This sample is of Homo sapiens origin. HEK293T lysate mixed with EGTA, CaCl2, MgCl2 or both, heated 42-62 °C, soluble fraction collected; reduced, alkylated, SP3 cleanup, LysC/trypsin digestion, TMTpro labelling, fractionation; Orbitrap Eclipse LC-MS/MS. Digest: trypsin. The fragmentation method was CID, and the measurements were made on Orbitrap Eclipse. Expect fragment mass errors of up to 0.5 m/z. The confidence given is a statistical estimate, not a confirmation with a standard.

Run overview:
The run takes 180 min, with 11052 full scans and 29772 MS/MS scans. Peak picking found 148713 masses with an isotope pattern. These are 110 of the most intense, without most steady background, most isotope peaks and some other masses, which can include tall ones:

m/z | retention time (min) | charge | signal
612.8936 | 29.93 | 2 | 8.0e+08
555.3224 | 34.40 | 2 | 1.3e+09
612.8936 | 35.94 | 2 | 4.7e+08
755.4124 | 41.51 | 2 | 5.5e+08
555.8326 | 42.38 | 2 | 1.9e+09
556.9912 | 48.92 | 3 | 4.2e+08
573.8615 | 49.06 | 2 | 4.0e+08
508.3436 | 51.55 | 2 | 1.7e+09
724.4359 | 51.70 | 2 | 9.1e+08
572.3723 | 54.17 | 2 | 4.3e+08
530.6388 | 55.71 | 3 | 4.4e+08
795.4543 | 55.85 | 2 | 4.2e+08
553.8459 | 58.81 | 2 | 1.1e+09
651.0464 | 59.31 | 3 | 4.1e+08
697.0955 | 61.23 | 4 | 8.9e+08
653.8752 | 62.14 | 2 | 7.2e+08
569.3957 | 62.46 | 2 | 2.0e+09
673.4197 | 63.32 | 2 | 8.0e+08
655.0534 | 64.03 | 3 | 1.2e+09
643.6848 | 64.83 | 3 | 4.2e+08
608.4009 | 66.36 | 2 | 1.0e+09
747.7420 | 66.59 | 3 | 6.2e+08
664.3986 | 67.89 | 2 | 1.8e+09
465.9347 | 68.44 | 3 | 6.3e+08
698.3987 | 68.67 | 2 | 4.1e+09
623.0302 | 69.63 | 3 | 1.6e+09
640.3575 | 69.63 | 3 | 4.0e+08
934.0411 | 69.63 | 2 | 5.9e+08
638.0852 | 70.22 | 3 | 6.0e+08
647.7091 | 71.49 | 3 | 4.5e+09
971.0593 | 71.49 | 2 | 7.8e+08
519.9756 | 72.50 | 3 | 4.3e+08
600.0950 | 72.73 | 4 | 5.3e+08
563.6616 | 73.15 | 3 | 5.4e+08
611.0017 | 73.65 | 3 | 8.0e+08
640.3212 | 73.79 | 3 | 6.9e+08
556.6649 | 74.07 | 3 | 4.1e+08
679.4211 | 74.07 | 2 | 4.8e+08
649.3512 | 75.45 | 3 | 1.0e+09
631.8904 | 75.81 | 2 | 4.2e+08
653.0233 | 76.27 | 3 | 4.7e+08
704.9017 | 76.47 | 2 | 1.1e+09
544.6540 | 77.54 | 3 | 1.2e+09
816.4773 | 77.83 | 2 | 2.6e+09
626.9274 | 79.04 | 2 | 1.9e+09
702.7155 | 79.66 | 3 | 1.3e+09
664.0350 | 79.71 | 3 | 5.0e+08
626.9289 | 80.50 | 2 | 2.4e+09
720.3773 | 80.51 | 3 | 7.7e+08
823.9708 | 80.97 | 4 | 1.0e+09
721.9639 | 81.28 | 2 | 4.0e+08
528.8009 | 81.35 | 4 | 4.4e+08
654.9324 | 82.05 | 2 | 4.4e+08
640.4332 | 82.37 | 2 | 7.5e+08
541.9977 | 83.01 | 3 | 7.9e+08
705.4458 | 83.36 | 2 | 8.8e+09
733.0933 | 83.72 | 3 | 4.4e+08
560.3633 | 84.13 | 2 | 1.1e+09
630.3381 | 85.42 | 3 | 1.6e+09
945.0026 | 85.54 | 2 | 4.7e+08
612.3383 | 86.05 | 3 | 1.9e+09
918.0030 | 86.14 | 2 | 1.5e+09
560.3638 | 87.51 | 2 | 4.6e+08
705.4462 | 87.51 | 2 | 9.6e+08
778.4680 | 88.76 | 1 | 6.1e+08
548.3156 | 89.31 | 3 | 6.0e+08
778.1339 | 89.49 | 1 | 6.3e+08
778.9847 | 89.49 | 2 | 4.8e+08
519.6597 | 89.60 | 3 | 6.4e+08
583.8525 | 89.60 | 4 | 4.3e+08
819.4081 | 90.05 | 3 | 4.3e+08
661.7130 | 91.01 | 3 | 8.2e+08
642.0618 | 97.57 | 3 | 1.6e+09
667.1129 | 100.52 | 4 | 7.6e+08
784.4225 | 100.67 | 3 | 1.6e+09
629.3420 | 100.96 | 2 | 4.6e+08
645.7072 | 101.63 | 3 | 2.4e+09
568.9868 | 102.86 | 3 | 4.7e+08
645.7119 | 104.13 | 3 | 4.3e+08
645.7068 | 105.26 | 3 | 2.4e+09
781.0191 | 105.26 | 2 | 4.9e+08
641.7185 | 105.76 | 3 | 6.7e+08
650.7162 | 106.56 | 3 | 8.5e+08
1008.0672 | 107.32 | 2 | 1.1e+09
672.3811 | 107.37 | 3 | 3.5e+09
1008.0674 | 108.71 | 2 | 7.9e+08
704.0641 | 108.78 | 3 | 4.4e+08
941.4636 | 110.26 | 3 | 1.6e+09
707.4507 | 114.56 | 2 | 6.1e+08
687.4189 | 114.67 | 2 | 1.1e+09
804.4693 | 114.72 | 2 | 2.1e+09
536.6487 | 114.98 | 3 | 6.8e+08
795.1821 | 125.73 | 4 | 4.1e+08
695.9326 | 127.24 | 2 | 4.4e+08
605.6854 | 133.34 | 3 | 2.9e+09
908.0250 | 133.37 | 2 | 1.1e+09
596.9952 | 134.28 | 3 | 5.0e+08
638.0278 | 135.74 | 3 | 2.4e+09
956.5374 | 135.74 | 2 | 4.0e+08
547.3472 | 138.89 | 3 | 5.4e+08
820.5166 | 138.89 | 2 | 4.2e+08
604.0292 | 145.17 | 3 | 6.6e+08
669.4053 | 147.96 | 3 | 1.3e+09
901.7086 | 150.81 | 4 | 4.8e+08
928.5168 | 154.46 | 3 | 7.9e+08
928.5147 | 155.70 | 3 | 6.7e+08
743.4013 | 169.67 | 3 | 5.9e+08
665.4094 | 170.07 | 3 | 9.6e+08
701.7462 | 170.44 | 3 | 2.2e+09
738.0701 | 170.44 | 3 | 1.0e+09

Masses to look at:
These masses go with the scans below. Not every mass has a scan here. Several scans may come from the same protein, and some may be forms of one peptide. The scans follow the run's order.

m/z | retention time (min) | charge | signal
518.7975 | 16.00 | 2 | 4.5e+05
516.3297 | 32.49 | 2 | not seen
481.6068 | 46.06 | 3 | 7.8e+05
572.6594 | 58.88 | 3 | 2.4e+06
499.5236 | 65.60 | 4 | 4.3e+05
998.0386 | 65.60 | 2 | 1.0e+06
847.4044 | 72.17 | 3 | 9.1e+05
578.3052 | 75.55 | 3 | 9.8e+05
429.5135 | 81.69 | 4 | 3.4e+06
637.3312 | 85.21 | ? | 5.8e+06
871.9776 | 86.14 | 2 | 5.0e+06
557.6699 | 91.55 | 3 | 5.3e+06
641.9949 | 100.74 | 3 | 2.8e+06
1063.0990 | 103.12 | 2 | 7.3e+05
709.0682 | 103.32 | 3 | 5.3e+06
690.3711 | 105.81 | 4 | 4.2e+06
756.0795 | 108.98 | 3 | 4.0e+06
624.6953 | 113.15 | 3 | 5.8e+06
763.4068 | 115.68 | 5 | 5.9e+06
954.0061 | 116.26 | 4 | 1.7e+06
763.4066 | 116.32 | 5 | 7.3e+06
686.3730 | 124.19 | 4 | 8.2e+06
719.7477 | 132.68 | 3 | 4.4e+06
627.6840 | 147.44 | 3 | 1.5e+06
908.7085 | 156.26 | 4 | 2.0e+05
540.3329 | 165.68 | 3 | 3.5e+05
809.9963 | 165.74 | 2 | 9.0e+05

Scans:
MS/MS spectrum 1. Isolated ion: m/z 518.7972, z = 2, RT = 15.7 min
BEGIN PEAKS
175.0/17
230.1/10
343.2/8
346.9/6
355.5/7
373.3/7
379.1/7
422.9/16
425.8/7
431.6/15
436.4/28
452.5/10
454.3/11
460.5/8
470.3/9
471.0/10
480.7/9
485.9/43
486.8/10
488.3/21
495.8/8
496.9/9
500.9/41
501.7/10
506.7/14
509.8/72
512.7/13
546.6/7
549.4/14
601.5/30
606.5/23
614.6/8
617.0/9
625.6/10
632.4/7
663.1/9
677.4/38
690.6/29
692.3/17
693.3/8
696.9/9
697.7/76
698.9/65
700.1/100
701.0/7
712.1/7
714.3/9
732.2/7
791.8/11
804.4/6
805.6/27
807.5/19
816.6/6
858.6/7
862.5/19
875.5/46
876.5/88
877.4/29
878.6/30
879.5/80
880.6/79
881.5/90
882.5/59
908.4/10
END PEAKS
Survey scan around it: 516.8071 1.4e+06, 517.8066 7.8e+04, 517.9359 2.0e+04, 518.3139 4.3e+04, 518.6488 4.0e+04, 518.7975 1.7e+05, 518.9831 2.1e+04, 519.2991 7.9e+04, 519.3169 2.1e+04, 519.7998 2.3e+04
Best match: [TMTpro]-MLGAQGR [99%]
Protein: Cytosolic Fe-S cluster assembly factor NUBP2 (NUBP2, Q9Y5Y2)
Assigned peaks:
- prec-H2O^2+, 509.8
- b4, 677.4
- y6, 601.5
- b1, 436.4
- b5, 805.6
- b3, 606.5
- y5, 488.3
- b6, 862.5
- y1, 175.0
- b2, 549.4
- y3-NH3, 343.2

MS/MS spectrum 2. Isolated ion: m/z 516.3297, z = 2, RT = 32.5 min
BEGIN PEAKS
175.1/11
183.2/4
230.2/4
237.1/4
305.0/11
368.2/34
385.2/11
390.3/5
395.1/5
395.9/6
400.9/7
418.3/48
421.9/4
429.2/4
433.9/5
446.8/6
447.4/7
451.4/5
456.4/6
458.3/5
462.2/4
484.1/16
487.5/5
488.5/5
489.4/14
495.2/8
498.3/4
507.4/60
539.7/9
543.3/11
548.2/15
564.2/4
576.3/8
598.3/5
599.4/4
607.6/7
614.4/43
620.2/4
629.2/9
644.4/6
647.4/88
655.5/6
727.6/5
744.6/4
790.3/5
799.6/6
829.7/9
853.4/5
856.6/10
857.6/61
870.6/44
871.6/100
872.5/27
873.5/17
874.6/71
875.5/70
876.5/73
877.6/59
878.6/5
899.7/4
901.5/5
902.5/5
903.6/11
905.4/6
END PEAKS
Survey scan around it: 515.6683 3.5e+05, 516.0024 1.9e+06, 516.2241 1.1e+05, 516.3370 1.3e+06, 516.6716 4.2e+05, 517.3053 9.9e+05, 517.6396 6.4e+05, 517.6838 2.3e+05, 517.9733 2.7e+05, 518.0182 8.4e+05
Best match: [TMTpro]-LASAPLR [99%]
Protein: Separin (ESPL1, Q14674)
Assigned peaks:
- b4, 647.4
- b6, 857.6
- prec-H2O^2+, 507.4
- b1, 418.3
- y6, 614.4
- b2, 489.4
- y1, 175.1
- y5, 543.3
- y3, 385.2
- b3, 576.3
- y4, 456.4
- a1, 390.3

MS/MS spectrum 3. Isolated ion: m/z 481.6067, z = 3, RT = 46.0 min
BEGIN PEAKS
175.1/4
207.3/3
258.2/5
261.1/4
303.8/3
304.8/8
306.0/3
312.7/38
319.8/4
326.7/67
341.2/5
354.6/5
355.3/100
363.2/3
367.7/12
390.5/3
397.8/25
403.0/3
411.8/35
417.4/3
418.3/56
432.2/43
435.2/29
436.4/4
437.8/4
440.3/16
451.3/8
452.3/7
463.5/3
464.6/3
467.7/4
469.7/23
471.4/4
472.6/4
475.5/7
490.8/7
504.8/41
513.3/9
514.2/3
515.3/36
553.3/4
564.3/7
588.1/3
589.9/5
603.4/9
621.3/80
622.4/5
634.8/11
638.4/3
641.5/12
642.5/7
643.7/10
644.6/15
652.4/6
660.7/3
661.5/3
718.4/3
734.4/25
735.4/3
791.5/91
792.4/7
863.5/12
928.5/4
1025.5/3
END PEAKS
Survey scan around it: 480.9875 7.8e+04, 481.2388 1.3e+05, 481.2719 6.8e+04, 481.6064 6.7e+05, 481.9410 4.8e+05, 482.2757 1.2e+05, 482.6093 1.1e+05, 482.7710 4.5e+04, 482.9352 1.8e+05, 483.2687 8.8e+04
Best match: [TMTpro]-LPHGLGEPYR [99%]
Protein: TSC22 domain family protein 4 (TSC22D4, Q9Y3Q8)
Assigned peaks:
- b4^2+, 355.3
- y7, 791.5
- y5, 621.3
- b3^2+, 326.7
- b1, 418.3
- b7^2+, 504.8
- b2, 515.3
- b5^2+, 411.8
- y3, 435.2
- y6, 734.4
- b6^2+, 440.3
- y6^2+, 367.7
- b9^2+, 634.8
- y5-H2O, 603.4
- y9^2+, 513.3
- y7 isotope, 792.4
- y4, 564.3
- b3, 652.4
- y5 isotope, 622.4
- y3 isotope, 436.4
- b8^2+, 553.3
- y1, 175.1
- y8, 928.5
- y6 isotope, 735.4
- y9, 1025.5

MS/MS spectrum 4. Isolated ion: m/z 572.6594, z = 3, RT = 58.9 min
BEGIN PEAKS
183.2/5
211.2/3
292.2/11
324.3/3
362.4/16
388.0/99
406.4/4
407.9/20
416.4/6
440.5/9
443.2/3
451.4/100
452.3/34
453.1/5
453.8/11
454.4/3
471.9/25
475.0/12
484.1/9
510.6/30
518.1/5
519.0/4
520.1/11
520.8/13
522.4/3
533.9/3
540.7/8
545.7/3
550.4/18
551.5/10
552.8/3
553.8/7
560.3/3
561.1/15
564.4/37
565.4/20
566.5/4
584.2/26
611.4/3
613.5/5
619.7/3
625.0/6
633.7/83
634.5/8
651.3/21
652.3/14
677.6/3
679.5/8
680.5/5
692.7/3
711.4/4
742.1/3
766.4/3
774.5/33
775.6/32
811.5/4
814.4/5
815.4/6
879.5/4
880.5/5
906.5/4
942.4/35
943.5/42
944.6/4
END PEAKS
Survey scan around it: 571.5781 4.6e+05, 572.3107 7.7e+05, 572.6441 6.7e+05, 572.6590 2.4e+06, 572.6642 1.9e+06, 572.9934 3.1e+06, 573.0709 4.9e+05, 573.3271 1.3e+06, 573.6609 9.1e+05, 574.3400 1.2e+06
Best match: [TMTpro]-DAC[Carbamidomethyl]YQPIIK[TMTpro] [99%]
Protein: Carnosine N-methyltransferase (CARNMT1, Q8N4J0)
Assigned peaks:
- y1, 451.4
- y4^2+, 388.0
- b8^2+, 633.7
- y2, 564.4
- b5, 942.4
- y1 isotope, 452.3
- y4, 774.5
- b5^2+, 471.9
- b3, 651.3
- b4^2+, 407.9
- b4, 814.4
- y7^2+, 613.5
- y3, 677.6

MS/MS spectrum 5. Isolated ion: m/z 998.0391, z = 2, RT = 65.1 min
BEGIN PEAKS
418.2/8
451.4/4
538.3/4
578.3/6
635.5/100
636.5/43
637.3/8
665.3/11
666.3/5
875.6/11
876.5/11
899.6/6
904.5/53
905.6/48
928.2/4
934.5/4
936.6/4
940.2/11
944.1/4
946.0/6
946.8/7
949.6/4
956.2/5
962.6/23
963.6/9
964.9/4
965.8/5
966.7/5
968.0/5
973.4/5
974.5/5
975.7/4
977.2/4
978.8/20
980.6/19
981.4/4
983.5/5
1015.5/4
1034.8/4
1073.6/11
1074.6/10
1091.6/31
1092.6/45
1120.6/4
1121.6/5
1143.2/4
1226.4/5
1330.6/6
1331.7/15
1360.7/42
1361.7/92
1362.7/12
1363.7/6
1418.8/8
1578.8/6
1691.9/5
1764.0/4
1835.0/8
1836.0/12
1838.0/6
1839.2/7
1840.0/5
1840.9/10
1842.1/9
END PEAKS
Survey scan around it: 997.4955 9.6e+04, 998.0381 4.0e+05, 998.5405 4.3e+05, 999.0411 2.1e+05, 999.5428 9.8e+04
Best match: [TMTpro]-LC[Carbamidomethyl]SPLSEPGDPSK[TMTpro] [99%]
Protein: Zinc finger protein 318 (ZNF318, Q5VUA4)
Assigned peaks:
- y3, 635.5
- y6, 904.5
- y3 isotope, 636.5
- b10, 1360.7
- b7, 1091.6
- b6, 962.6
- b5, 875.6
- b7-H2O, 1073.6
- b3, 665.3
- b6 isotope, 963.6
- b1, 418.2
- b2, 578.3
- y10, 1330.6
- b3 isotope, 666.3
- y8, 1120.6
- y2, 538.3
- y1, 451.4
- y7-H2O, 1015.5
- a6, 934.5

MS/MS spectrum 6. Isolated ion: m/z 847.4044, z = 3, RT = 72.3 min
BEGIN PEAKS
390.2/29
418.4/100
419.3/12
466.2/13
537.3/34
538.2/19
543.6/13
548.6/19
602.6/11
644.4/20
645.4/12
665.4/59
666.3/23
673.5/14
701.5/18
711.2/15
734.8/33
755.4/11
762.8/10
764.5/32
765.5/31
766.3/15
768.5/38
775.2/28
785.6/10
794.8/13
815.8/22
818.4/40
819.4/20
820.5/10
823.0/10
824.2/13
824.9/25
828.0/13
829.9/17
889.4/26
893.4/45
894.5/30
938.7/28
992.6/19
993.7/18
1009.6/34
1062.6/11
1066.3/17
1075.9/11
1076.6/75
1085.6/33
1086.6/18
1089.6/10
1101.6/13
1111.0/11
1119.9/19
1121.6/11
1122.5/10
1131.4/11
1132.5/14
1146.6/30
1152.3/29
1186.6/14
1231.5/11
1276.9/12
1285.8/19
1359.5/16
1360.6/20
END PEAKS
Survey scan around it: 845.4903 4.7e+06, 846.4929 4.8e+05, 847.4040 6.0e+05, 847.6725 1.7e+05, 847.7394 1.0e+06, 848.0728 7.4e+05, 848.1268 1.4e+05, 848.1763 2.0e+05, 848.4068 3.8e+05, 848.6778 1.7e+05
Best match: [TMTpro]-LPEGC[Carbamidomethyl]GGGGGGSEEVEVQFSAGR [99%]
Protein: Carnosine N-methyltransferase (CARNMT1, Q8N4J0)
Assigned peaks:
- b1, 418.4
- y6, 665.4
- y8, 893.4
- y5, 537.3
- y7, 764.5
- y8 isotope, 894.5
- b10, 1146.6
- y4, 390.2
- b17^2+, 938.7
- y6 isotope, 666.3
- b3, 644.4
- y9, 992.6
- b4 or b13-H2O^2+, 701.5
- b1 isotope, 419.3
- y10, 1121.6
- b11^2+, 602.6
- y10 isotope, 1122.5
- b9, 1089.6

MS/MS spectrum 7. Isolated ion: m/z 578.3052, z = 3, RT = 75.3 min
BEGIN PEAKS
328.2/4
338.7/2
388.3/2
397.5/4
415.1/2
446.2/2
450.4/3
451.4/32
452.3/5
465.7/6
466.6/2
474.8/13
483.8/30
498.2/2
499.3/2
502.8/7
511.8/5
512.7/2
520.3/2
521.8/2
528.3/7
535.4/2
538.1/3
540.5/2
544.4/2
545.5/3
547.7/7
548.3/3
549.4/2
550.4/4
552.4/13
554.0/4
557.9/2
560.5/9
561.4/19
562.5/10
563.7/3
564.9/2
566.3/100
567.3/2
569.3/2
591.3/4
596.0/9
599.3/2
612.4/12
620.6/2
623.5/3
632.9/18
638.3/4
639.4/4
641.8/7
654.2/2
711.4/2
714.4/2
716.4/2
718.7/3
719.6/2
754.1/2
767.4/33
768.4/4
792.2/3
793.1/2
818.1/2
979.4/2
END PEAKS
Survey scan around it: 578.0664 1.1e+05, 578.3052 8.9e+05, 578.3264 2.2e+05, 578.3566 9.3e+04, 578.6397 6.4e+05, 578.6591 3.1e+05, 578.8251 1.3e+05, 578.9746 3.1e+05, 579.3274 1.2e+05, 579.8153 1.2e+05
Best match: [TMTpro]-FWEPDDSTK[TMTpro] [99%]
Protein: Pumilio homolog 2 (PUM2, Q8TB72)
Assigned peaks:
- b3, 767.4
- y1, 451.4
- y6^2+, 483.8
- y6-H2O^2+, 474.8
- y2, 552.4
- y3, 639.4
- b7^2+, 591.3
- b3 isotope, 768.4
- b2, 638.3

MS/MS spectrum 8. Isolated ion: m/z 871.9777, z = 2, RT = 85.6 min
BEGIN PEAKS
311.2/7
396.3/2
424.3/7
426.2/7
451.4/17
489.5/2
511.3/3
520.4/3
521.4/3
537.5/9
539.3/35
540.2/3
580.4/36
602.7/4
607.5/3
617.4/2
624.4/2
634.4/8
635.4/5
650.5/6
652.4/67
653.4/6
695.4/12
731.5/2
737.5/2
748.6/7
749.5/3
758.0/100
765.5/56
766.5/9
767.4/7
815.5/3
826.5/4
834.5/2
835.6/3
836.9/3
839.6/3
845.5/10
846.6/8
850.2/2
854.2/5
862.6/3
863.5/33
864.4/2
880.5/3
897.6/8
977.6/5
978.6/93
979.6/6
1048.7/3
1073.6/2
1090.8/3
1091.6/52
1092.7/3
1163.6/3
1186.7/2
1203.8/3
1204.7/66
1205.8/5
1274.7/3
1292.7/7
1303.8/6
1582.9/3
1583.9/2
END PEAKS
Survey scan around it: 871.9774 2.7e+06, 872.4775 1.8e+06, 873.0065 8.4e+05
Best match: IDPNVLLDPADEK[TMTpro] [99%]
Protein: RNA polymerase II-associated factor 1 homolog (PAF1, Q8N7H5)
Assigned peaks:
- y11^2+, 758.0
- y6, 978.6
- b6, 652.4
- y8, 1204.7
- b7, 765.5
- y7, 1091.6
- y2, 580.4
- b5, 539.3
- y1, 451.4
- y3, 695.4
- y5-H2O, 845.5
- y7-H2O^2+, 537.5
- y4, 766.5
- b6-H2O, 634.4
- b12, 1292.7
- y9, 1303.8
- y6 isotope, 979.6
- b6 isotope, 653.4
- y8 isotope, 1205.8
- b9, 977.6
- b8, 880.5
- y7 isotope, 1092.7
- b8-H2O, 862.6
- a5, 511.3
- b12-H2O, 1274.7
- y12^2+, 815.5
- b5 isotope, 540.2
- b10, 1048.7
- b11, 1163.6
- a7, 737.5
- y8-H2O, 1186.7
- a6, 624.4
- y7-H2O, 1073.6

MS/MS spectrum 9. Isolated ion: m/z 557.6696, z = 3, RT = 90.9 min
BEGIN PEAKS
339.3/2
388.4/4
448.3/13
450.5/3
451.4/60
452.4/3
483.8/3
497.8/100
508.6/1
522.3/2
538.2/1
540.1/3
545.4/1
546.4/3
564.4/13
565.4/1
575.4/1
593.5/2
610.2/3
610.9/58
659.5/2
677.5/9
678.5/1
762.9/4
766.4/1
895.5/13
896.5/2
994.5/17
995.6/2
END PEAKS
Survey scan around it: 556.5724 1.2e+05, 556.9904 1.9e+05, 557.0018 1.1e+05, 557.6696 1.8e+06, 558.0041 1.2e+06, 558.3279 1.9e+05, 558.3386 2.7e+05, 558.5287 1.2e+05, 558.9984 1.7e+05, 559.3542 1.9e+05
Best match: [TMTpro]-AFGGEEVILK[TMTpro] [99%]
Protein: Zinc finger protein 318 (ZNF318, Q5VUA4)
Assigned peaks:
- b7^2+, 497.8
- y1, 451.4
- b9^2+, 610.9
- b7, 994.5
- y2, 564.4
- b6, 895.5
- b6^2+, 448.3
- y3, 677.5
- y1 isotope, 452.4
- b7 isotope, 995.6
- b6 isotope, 896.5
- y3 isotope, 678.5
- y2 isotope, 565.4

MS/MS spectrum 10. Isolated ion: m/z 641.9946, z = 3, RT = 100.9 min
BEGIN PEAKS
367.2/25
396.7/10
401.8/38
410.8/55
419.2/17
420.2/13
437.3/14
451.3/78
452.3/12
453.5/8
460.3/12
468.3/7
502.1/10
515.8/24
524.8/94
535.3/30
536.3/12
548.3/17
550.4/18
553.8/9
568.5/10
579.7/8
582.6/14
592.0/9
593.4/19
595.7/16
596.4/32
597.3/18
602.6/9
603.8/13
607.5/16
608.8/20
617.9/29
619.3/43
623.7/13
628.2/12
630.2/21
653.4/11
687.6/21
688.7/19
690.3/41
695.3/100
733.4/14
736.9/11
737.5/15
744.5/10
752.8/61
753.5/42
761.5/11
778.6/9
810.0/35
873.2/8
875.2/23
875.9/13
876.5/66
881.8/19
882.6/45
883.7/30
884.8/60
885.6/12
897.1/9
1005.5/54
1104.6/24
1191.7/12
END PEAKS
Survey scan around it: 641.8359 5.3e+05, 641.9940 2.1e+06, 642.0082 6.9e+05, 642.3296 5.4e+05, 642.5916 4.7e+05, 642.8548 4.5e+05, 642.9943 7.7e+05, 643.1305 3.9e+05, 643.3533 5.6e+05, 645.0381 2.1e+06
Best match: [TMTpro]-YQHSVEWAAELMR [99%]
Protein: tRNA-splicing endonuclease subunit Sen2 (TSEN2, Q8NCE0)
Assigned peaks:
- b6^2+, 524.8
- y7, 876.5
- b4^2+, 410.8
- y8, 1005.5
- y5, 619.3
- b10^2+, 753.5
- y6, 690.3
- b11^2+, 810.0
- b2 or y10^2+, 596.4
- b7^2+, 617.9
- b3^2+, 367.2
- y9, 1104.6
- b6-H2O^2+, 515.8
- b7-H2O^2+, 608.8
- y3, 419.2
- y4, 548.3
- b3, 733.4
- b5^2+, 460.3
- y10, 1191.7
- b8^2+, 653.4
- b10-H2O^2+, 744.5
- b1, 468.3

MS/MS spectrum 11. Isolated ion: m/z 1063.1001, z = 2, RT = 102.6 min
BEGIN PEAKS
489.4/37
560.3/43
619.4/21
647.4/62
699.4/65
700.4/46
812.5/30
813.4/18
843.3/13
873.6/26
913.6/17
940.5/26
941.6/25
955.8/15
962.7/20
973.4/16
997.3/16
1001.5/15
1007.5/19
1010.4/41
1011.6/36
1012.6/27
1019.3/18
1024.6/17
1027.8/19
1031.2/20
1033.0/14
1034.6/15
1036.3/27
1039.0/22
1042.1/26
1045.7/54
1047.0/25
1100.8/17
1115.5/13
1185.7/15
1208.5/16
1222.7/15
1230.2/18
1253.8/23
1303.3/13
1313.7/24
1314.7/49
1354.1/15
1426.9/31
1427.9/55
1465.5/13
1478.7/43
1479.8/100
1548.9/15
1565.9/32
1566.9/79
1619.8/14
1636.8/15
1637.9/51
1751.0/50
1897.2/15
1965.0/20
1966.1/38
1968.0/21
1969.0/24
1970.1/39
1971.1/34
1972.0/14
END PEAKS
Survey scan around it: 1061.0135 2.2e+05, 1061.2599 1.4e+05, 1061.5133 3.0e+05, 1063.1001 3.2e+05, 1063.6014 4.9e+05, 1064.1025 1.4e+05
Best match: [TMTpro]-ALASPEQLAQLPSSGVPR [99%]
Protein: TSC22 domain family protein 4 (TSC22D4, Q9Y3Q8)
Assigned peaks:
- y7, 699.4
- b4, 647.4
- y14, 1478.7
- b3, 560.3
- b2, 489.4
- y10, 1011.6
- y15, 1565.9
- b11, 1426.9
- y8, 812.5
- y10 isotope, 1012.6
- b6, 873.6
- y9, 940.5
- b10, 1313.7
- a4, 619.4
- y8 isotope, 813.4
- y16, 1636.8
- b7, 1001.5
- b9, 1185.7
- y16-NH3, 1619.8

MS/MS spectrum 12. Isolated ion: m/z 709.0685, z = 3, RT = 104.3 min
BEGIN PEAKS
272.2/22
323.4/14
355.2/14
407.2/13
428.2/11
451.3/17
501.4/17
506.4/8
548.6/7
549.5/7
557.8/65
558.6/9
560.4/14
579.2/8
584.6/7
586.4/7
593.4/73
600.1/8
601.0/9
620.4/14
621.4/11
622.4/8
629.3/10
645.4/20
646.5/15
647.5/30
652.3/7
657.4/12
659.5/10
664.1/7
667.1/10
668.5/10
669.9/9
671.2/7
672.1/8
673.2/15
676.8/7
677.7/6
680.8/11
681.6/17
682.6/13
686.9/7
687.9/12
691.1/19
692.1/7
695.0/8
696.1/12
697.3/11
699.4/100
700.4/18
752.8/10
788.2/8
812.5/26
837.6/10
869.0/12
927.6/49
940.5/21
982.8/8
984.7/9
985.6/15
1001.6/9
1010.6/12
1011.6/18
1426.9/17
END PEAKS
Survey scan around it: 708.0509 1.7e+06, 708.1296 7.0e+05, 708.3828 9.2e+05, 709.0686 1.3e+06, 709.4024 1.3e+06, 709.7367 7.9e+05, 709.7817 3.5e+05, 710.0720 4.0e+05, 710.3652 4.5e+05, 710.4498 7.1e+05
Same neutral mass as scan 11, in a different charge state, but 2 min later. Shared peaks include that scan's b3, b4, b7, b11, y7, y8, y9 and y10.
Best match: [TMTpro]-ALASPEQLAQLPSSGVPR [99%]
Protein: TSC22 domain family protein 4 (TSC22D4, Q9Y3Q8)
Assigned peaks:
- y7, 699.4
- b9^2+, 593.4
- b8^2+, 557.8
- b16^2+, 927.6
- b4, 647.5
- y8, 812.5
- y2, 272.2
- y9, 940.5
- y7 isotope, 700.4
- y10, 1011.6
- b11, 1426.9
- b3, 560.4
- b15-H2O^2+, 869.0
- b10^2+, 657.4
- y4, 428.2
- b7, 1001.6
- b7-NH3, 984.7
- y10^2+, 506.4

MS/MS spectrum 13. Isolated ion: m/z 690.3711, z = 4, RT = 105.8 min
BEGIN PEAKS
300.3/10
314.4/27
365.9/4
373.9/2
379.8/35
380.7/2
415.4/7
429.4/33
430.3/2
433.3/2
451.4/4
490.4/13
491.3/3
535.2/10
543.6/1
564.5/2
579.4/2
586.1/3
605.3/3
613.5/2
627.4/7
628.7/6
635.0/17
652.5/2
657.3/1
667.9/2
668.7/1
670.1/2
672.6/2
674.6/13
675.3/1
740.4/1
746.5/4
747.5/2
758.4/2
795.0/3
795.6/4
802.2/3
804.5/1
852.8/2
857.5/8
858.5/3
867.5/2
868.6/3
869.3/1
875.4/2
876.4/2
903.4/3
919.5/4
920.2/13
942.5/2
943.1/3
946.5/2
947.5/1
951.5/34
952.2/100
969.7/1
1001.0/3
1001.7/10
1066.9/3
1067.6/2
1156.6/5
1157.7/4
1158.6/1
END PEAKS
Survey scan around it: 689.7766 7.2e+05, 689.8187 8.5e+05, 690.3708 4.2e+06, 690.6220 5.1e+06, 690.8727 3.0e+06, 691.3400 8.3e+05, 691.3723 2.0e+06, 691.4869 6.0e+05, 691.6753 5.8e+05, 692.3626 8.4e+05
Best match: [TMTpro]-GAGHMVPTDK[TMTpro]PLAAFTM[Oxidation]FSR [99%]
Protein: Lysosomal protective protein (CTSA, P10619)
Assigned peaks:
- b5^2+, 379.8
- y14^2+, 951.5
- b6^2+, 429.4
- b4^2+, 314.4
- y14^3+, 635.0
- b3, 490.4
- b10^3+, 535.2
- b4, 627.4
- b2-H2O, 415.4
- y10, 1156.6
- y10 isotope, 1157.7
- b10^2+, 802.2
- y16^2+, 1066.9
- b9^2+, 586.1
- y11^2+, 795.0
- y13^2+, 903.4
- b3 isotope, 491.3
- b5, 758.4

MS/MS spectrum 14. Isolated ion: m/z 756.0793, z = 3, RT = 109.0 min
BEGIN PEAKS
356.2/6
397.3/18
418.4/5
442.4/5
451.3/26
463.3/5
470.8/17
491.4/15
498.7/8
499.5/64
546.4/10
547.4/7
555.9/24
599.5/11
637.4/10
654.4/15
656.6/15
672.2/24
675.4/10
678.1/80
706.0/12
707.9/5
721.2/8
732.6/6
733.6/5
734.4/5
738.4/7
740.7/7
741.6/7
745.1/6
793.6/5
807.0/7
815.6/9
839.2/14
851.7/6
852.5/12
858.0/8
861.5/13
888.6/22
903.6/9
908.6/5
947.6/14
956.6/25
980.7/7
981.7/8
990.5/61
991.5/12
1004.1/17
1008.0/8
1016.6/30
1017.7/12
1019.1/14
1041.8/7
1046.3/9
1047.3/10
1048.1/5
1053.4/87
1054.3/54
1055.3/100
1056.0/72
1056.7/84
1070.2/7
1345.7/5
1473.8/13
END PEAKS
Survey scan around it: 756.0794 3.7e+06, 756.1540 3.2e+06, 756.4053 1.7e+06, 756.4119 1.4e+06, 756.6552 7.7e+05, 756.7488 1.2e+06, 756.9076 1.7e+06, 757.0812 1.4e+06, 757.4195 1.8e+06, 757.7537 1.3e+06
Best match: [TMTpro]-WYVVQTNYDRWK[TMTpro] [99%]
Protein: Acid ceramidase (ASAH1, Q13510)
Assigned peaks:
- y1, 451.3
- y11^2+, 888.6
- y3^2+, 397.3
- b2, 654.4
- b1, 491.4
- b9, 1473.8
- b4, 852.5
- y2, 637.4
- b10^2+, 815.6
- b5, 980.7
- a1, 463.3
- y8^2+, 707.9
- y3, 793.6

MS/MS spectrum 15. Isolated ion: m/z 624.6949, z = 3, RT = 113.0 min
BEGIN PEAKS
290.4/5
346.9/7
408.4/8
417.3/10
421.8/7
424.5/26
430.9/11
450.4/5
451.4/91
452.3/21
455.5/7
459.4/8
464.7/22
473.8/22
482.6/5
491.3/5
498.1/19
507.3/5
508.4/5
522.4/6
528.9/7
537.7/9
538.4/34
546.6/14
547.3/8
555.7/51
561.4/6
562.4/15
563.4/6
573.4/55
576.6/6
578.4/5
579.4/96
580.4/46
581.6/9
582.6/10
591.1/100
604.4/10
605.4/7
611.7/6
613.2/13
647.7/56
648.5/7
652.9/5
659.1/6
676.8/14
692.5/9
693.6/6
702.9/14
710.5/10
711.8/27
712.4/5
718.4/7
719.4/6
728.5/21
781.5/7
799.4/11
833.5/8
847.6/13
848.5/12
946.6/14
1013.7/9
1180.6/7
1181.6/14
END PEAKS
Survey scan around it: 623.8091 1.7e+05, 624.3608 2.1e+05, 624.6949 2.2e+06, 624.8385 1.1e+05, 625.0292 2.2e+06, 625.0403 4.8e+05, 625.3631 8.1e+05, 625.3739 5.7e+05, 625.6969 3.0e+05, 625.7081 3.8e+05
Best match: [TMTpro]-SVLNEFDAIQK[TMTpro] [99%]
Protein: Separin (ESPL1, Q14674)
Assigned peaks:
- b8^2+, 591.1
- y2, 579.4
- y1, 451.4
- b9^2+, 647.7
- b7^2+, 555.7
- y2 isotope, 580.4
- b10^2+, 711.8
- b5^2+, 424.5
- y1 isotope, 452.3
- b6^2+, 498.1
- y2-NH3, 562.4
- b5, 847.6
- y5-H2O^2+, 430.9
- b3, 604.4
- y3, 692.5
- b8, 1180.6
- y3^2+, 346.9
- b4, 718.4
- y2-NH3 isotope, 563.4
- y2-H2O, 561.4
- y2^2+, 290.4
- b2, 491.3

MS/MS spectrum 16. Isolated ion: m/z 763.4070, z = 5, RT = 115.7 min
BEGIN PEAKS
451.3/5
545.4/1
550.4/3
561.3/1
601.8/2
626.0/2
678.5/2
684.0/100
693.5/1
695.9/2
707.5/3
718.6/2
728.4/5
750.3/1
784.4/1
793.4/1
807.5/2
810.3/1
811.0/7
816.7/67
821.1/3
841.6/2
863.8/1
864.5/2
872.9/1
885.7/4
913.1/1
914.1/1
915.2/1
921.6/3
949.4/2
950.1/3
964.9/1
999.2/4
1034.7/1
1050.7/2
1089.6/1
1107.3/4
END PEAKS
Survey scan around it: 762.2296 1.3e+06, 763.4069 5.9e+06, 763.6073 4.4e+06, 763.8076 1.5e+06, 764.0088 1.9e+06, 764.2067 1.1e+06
Best match: [TMTpro]-LATDK[TMTpro]NDPHLC[Carbamidomethyl]DFIETHYLNEQVK[TMTpro] [99%]
Protein: Ferritin heavy chain (FTH1, P02794)
Assigned peaks:
- b7^2+, 684.0
- y17^3+, 816.7
- y1, 451.3
- y15^2+, 1107.3
- y2, 550.4
- y5, 921.6
- y14^2+, 1050.7
- y9^2+, 718.6

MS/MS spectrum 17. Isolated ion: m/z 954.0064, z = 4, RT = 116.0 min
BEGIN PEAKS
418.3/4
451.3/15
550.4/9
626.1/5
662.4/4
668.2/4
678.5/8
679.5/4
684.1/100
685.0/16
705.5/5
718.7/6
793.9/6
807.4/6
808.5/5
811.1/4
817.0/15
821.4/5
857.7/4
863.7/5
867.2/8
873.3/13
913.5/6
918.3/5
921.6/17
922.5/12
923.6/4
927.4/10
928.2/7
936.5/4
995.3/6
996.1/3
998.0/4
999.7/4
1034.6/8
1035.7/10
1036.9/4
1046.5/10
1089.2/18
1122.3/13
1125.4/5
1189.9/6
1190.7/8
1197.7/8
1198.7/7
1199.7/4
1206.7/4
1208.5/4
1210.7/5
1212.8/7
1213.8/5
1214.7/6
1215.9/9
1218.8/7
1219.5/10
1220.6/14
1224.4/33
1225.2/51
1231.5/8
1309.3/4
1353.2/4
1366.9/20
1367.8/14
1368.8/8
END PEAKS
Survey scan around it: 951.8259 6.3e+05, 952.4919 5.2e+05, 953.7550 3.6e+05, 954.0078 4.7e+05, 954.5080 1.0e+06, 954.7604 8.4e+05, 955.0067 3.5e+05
Same neutral mass as scan 16, at another charge and at about the same time. Recurring here: that scan's b7^2+, y1, y2 and y5.
Best match: [TMTpro]-LATDK[TMTpro]NDPHLC[Carbamidomethyl]DFIETHYLNEQVK[TMTpro] [99%]
Protein: Ferritin heavy chain (FTH1, P02794)
Assigned peaks:
- b7^2+, 684.1
- y17^2+, 1224.4
- b7, 1366.9
- y5, 921.6
- y1, 451.3
- b7 isotope, 1367.8
- y5 isotope, 922.5
- b18^3+, 927.4
- y2, 550.4
- b16-H2O^2+, 1231.5
- y6, 1034.6
- y3, 678.5
- y7, 1197.7
- b15^2+, 1189.9
- y4, 807.4
- b12^2+, 995.3
- b4, 705.5
- b1, 418.3
- y3 isotope, 679.5
- b10^2+, 857.7

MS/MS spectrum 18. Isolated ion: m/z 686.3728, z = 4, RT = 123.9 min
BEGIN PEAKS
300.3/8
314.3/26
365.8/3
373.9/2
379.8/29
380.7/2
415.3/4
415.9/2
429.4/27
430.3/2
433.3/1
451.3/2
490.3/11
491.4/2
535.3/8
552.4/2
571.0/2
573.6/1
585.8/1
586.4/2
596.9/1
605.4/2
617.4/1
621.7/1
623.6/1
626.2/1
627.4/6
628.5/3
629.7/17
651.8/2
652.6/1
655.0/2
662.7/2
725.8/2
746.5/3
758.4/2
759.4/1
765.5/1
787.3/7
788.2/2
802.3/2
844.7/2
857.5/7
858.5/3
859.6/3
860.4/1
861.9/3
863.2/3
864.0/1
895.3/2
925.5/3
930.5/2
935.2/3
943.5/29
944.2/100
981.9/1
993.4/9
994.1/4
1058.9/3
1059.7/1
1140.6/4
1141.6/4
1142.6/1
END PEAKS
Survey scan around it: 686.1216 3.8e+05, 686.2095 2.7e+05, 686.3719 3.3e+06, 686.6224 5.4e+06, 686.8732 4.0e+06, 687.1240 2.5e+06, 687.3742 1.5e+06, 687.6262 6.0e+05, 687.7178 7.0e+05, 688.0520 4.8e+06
Relative to scan 13, this peptide measures about 15.99 Da lighter. Recurring here: scan 13's b3, b4, b4^2+, b5^2+ and b6^2+. Shifted by that mass, divided by the ion's charge: scan 13's y10 to 1140.6, y13^2+ to 895.3, y14^2+ to 943.5, y14^3+ to 629.7, y16^2+ to 1058.9.
Best match: [TMTpro]-GAGHMVPTDK[TMTpro]PLAAFTMFSR [99%]
Protein: Lysosomal protective protein (CTSA, P10619)
Assigned peaks:
- y14^2+, 943.5
- b5^2+, 379.8
- b6^2+, 429.4
- b4^2+, 314.3
- y14^3+, 629.7
- b3, 490.3
- y15^2+, 993.4
- b6, 857.5
- b4, 627.4
- b2-H2O, 415.3
- y10, 1140.6
- b6 isotope, 858.5
- b4 isotope, 628.5
- y16^2+, 1058.9
- y13^2+, 895.3
- b3 isotope, 491.4

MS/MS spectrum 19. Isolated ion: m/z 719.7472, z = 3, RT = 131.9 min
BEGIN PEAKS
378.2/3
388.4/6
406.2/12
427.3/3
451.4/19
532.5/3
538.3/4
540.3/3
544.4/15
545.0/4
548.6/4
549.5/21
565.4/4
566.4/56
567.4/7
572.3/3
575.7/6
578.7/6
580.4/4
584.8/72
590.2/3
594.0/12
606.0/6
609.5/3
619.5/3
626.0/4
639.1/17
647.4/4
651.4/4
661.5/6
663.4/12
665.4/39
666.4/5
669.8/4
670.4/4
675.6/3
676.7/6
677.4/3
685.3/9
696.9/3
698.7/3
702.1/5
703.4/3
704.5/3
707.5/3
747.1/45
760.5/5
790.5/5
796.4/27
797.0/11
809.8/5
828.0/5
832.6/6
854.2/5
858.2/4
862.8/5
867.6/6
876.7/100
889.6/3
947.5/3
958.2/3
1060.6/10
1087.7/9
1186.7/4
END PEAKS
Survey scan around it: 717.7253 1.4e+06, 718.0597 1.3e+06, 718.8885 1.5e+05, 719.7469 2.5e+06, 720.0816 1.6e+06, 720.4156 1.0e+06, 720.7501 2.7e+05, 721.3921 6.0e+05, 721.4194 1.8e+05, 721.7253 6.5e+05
Best match: [Acetyl]-SLYPSLEDLK[TMTpro]VDK[TMTpro] [99%]
Protein: Syntenin-1 (SDCBP, O00560)
Assigned peaks:
- y10^2+, 876.7
- y10^3+, 584.8
- y2, 566.4
- b10^2+, 747.1
- y3, 665.4
- b11^2+, 796.4
- y4^2+, 549.5
- y1, 451.4
- y11^3+, 639.1
- b3, 406.2
- y6^2+, 663.4
- b9, 1060.6
- b6-H2O, 685.3
- y2 isotope, 567.4
- b7, 832.6
- y3 isotope, 666.4
- b12^2+, 854.2
- y3-H2O, 647.4
- b6, 703.4
- b8, 947.5
- a3, 378.2
- y11^2+, 958.2
- b5-H2O, 572.3

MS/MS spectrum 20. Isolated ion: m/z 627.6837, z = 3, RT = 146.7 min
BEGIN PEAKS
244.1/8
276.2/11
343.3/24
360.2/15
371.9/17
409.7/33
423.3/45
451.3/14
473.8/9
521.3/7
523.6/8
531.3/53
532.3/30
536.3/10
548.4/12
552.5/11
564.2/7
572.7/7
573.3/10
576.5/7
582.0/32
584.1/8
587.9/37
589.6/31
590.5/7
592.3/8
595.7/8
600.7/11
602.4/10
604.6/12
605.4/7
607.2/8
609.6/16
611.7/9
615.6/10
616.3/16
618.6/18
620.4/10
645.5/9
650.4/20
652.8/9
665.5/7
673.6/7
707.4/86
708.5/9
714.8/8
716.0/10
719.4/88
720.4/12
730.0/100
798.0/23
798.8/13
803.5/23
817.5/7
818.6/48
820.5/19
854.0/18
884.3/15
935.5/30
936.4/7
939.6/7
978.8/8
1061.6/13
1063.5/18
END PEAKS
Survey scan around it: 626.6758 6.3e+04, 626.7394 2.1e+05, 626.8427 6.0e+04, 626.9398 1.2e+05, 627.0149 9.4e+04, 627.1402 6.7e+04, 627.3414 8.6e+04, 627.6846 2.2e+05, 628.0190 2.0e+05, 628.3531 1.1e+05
Best match: [TMTpro]-DTVVVQDLGNIFTR [99%]
Protein: Lysosomal protective protein (CTSA, P10619)
Assigned peaks:
- b11^2+, 730.0
- b4, 719.4
- y6, 707.4
- b7^2+, 531.3
- b5, 818.6
- y3, 423.3
- b8^2+, 587.9
- y10^2+, 582.0
- y8, 935.5
- b12^2+ or y7-NH3, 803.5
- y5, 650.4
- y7, 820.5
- b13^2+, 854.0
- y9, 1063.5
- b9^2+, 616.3
- b7, 1061.6
- b4 isotope, 720.4
- y2, 276.2
- b3-H2O, 602.4
- y4, 536.3
- b3, 620.4
- y6 isotope, 708.5
- a3, 592.3
- y8 isotope, 936.4
- b10^2+, 673.6
- b2, 521.3

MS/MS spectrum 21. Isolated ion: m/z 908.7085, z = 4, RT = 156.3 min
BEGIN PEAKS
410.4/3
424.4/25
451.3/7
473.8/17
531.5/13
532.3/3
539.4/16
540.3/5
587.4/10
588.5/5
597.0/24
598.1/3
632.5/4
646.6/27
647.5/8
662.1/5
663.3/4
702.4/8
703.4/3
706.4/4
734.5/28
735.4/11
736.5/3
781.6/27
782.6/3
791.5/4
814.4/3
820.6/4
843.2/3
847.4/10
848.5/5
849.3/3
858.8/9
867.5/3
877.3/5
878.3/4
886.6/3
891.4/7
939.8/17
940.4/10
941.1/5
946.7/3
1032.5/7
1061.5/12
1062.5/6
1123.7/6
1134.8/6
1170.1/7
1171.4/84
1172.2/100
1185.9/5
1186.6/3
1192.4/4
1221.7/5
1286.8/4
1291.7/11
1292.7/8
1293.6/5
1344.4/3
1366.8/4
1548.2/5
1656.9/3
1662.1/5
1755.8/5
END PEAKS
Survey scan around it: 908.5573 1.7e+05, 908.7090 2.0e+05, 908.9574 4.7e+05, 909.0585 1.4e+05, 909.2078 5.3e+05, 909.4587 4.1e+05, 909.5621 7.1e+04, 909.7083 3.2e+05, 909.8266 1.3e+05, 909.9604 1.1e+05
Best match: no peptide assigned

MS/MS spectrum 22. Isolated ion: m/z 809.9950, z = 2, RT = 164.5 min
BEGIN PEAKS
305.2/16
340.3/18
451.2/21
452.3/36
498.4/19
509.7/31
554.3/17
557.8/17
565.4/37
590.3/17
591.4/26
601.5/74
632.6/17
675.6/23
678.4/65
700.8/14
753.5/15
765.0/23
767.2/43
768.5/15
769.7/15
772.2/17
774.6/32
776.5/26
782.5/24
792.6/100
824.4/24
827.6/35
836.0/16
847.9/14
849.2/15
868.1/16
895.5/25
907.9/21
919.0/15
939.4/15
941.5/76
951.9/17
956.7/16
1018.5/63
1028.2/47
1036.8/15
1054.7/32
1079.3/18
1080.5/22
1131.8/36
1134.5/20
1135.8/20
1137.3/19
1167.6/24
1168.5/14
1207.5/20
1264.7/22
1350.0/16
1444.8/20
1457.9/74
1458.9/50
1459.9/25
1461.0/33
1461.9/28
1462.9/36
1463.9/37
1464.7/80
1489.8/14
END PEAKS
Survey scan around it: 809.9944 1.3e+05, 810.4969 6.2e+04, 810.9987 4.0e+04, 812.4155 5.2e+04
Best match: [TMTpro]-FLINPELIISR [99%]
Protein: Poly(ADP-ribose) glycohydrolase (PARG, Q86W56)
Assigned peaks:
- b4, 792.6
- y8, 941.5
- y5, 601.5
- b3, 678.4
- b6, 1018.5
- b2, 565.4
- b7, 1131.8
- b1, 452.3
- y7, 827.6
- y9, 1054.7
- b4-H2O, 774.6
- y10, 1167.6
- b10, 1444.8
- y10 isotope, 1168.5

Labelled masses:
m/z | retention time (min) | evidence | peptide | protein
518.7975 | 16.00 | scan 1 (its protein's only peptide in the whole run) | [TMTpro]-MLGAQGR | NUBP2 (rests on one peptide)
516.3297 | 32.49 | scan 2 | [TMTpro]-LASAPLR | ESPL1
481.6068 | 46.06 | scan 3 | [TMTpro]-LPHGLGEPYR | TSC22D4
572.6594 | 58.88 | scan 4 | [TMTpro]-DAC[Carbamidomethyl]YQPIIK[TMTpro] | CARNMT1
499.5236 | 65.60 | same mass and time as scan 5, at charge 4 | [TMTpro]-LC[Carbamidomethyl]SPLSEPGDPSK[TMTpro] | ZNF318
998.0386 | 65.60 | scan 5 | [TMTpro]-LC[Carbamidomethyl]SPLSEPGDPSK[TMTpro] | ZNF318
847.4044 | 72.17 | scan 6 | [TMTpro]-LPEGC[Carbamidomethyl]GGGGGGSEEVEVQFSAGR | CARNMT1
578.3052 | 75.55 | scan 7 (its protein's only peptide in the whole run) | [TMTpro]-FWEPDDSTK[TMTpro] | PUM2 (rests on one peptide)
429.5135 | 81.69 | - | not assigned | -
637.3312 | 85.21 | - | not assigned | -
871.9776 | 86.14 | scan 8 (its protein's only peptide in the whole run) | IDPNVLLDPADEK[TMTpro] | PAF1 (rests on one peptide)
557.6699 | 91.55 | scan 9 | [TMTpro]-AFGGEEVILK[TMTpro] | ZNF318
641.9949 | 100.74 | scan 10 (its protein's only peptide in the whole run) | [TMTpro]-YQHSVEWAAELMR | TSEN2 (rests on one peptide)
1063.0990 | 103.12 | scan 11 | [TMTpro]-ALASPEQLAQLPSSGVPR | TSC22D4
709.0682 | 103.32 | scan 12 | [TMTpro]-ALASPEQLAQLPSSGVPR | TSC22D4
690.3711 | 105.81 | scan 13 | [TMTpro]-GAGHMVPTDK[TMTpro]PLAAFTM[Oxidation]FSR | CTSA
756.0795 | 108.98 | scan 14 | [TMTpro]-WYVVQTNYDRWK[TMTpro] | ASAH1
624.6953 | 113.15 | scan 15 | [TMTpro]-SVLNEFDAIQK[TMTpro] | ESPL1
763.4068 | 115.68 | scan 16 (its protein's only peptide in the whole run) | [TMTpro]-LATDK[TMTpro]NDPHLC[Carbamidomethyl]DFIETHYLNEQVK[TMTpro] | FTH1 (rests on one peptide)
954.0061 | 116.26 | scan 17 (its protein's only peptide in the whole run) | [TMTpro]-LATDK[TMTpro]NDPHLC[Carbamidomethyl]DFIETHYLNEQVK[TMTpro] | FTH1 (rests on one peptide)
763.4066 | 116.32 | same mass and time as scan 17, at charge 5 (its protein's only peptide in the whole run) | [TMTpro]-LATDK[TMTpro]NDPHLC[Carbamidomethyl]DFIETHYLNEQVK[TMTpro] | FTH1 (rests on one peptide)
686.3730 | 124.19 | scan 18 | [TMTpro]-GAGHMVPTDK[TMTpro]PLAAFTMFSR | CTSA
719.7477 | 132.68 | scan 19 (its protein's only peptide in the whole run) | [Acetyl]-SLYPSLEDLK[TMTpro]VDK[TMTpro] | SDCBP (rests on one peptide)
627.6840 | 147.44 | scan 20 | [TMTpro]-DTVVVQDLGNIFTR | CTSA
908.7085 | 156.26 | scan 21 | not assigned | -
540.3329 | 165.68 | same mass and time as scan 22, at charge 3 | [TMTpro]-FLINPELIISR | PARG
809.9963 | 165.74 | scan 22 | [TMTpro]-FLINPELIISR | PARG

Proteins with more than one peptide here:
- Scans 2 and 15: 2 peptides of Separin (ESPL1, Q14674). These scans cover residues 1323-1329 and 1752-1762 of its 2120 residues.
- Scans 3, 11 and 12: 2 peptides of TSC22 domain family protein 4 (TSC22D4, Q9Y3Q8). These scans cover residues 77-86 and 367-384 of its 395 residues.
- Scans 4 and 6: 2 peptides of Carnosine N-methyltransferase (CARNMT1, Q8N4J0). These scans cover residues 14-36 and 178-186 of its 409 residues.
- Scans 5 and 9: 2 peptides of Zinc finger protein 318 (ZNF318, Q5VUA4). These scans cover residues 1409-1418 and 2187-2199 of its 2279 residues.
- Scans 13, 18 and 20: 2 peptides of Lysosomal protective protein (CTSA, P10619). These scans cover residues 294-307 and 454-473 of its 480 residues.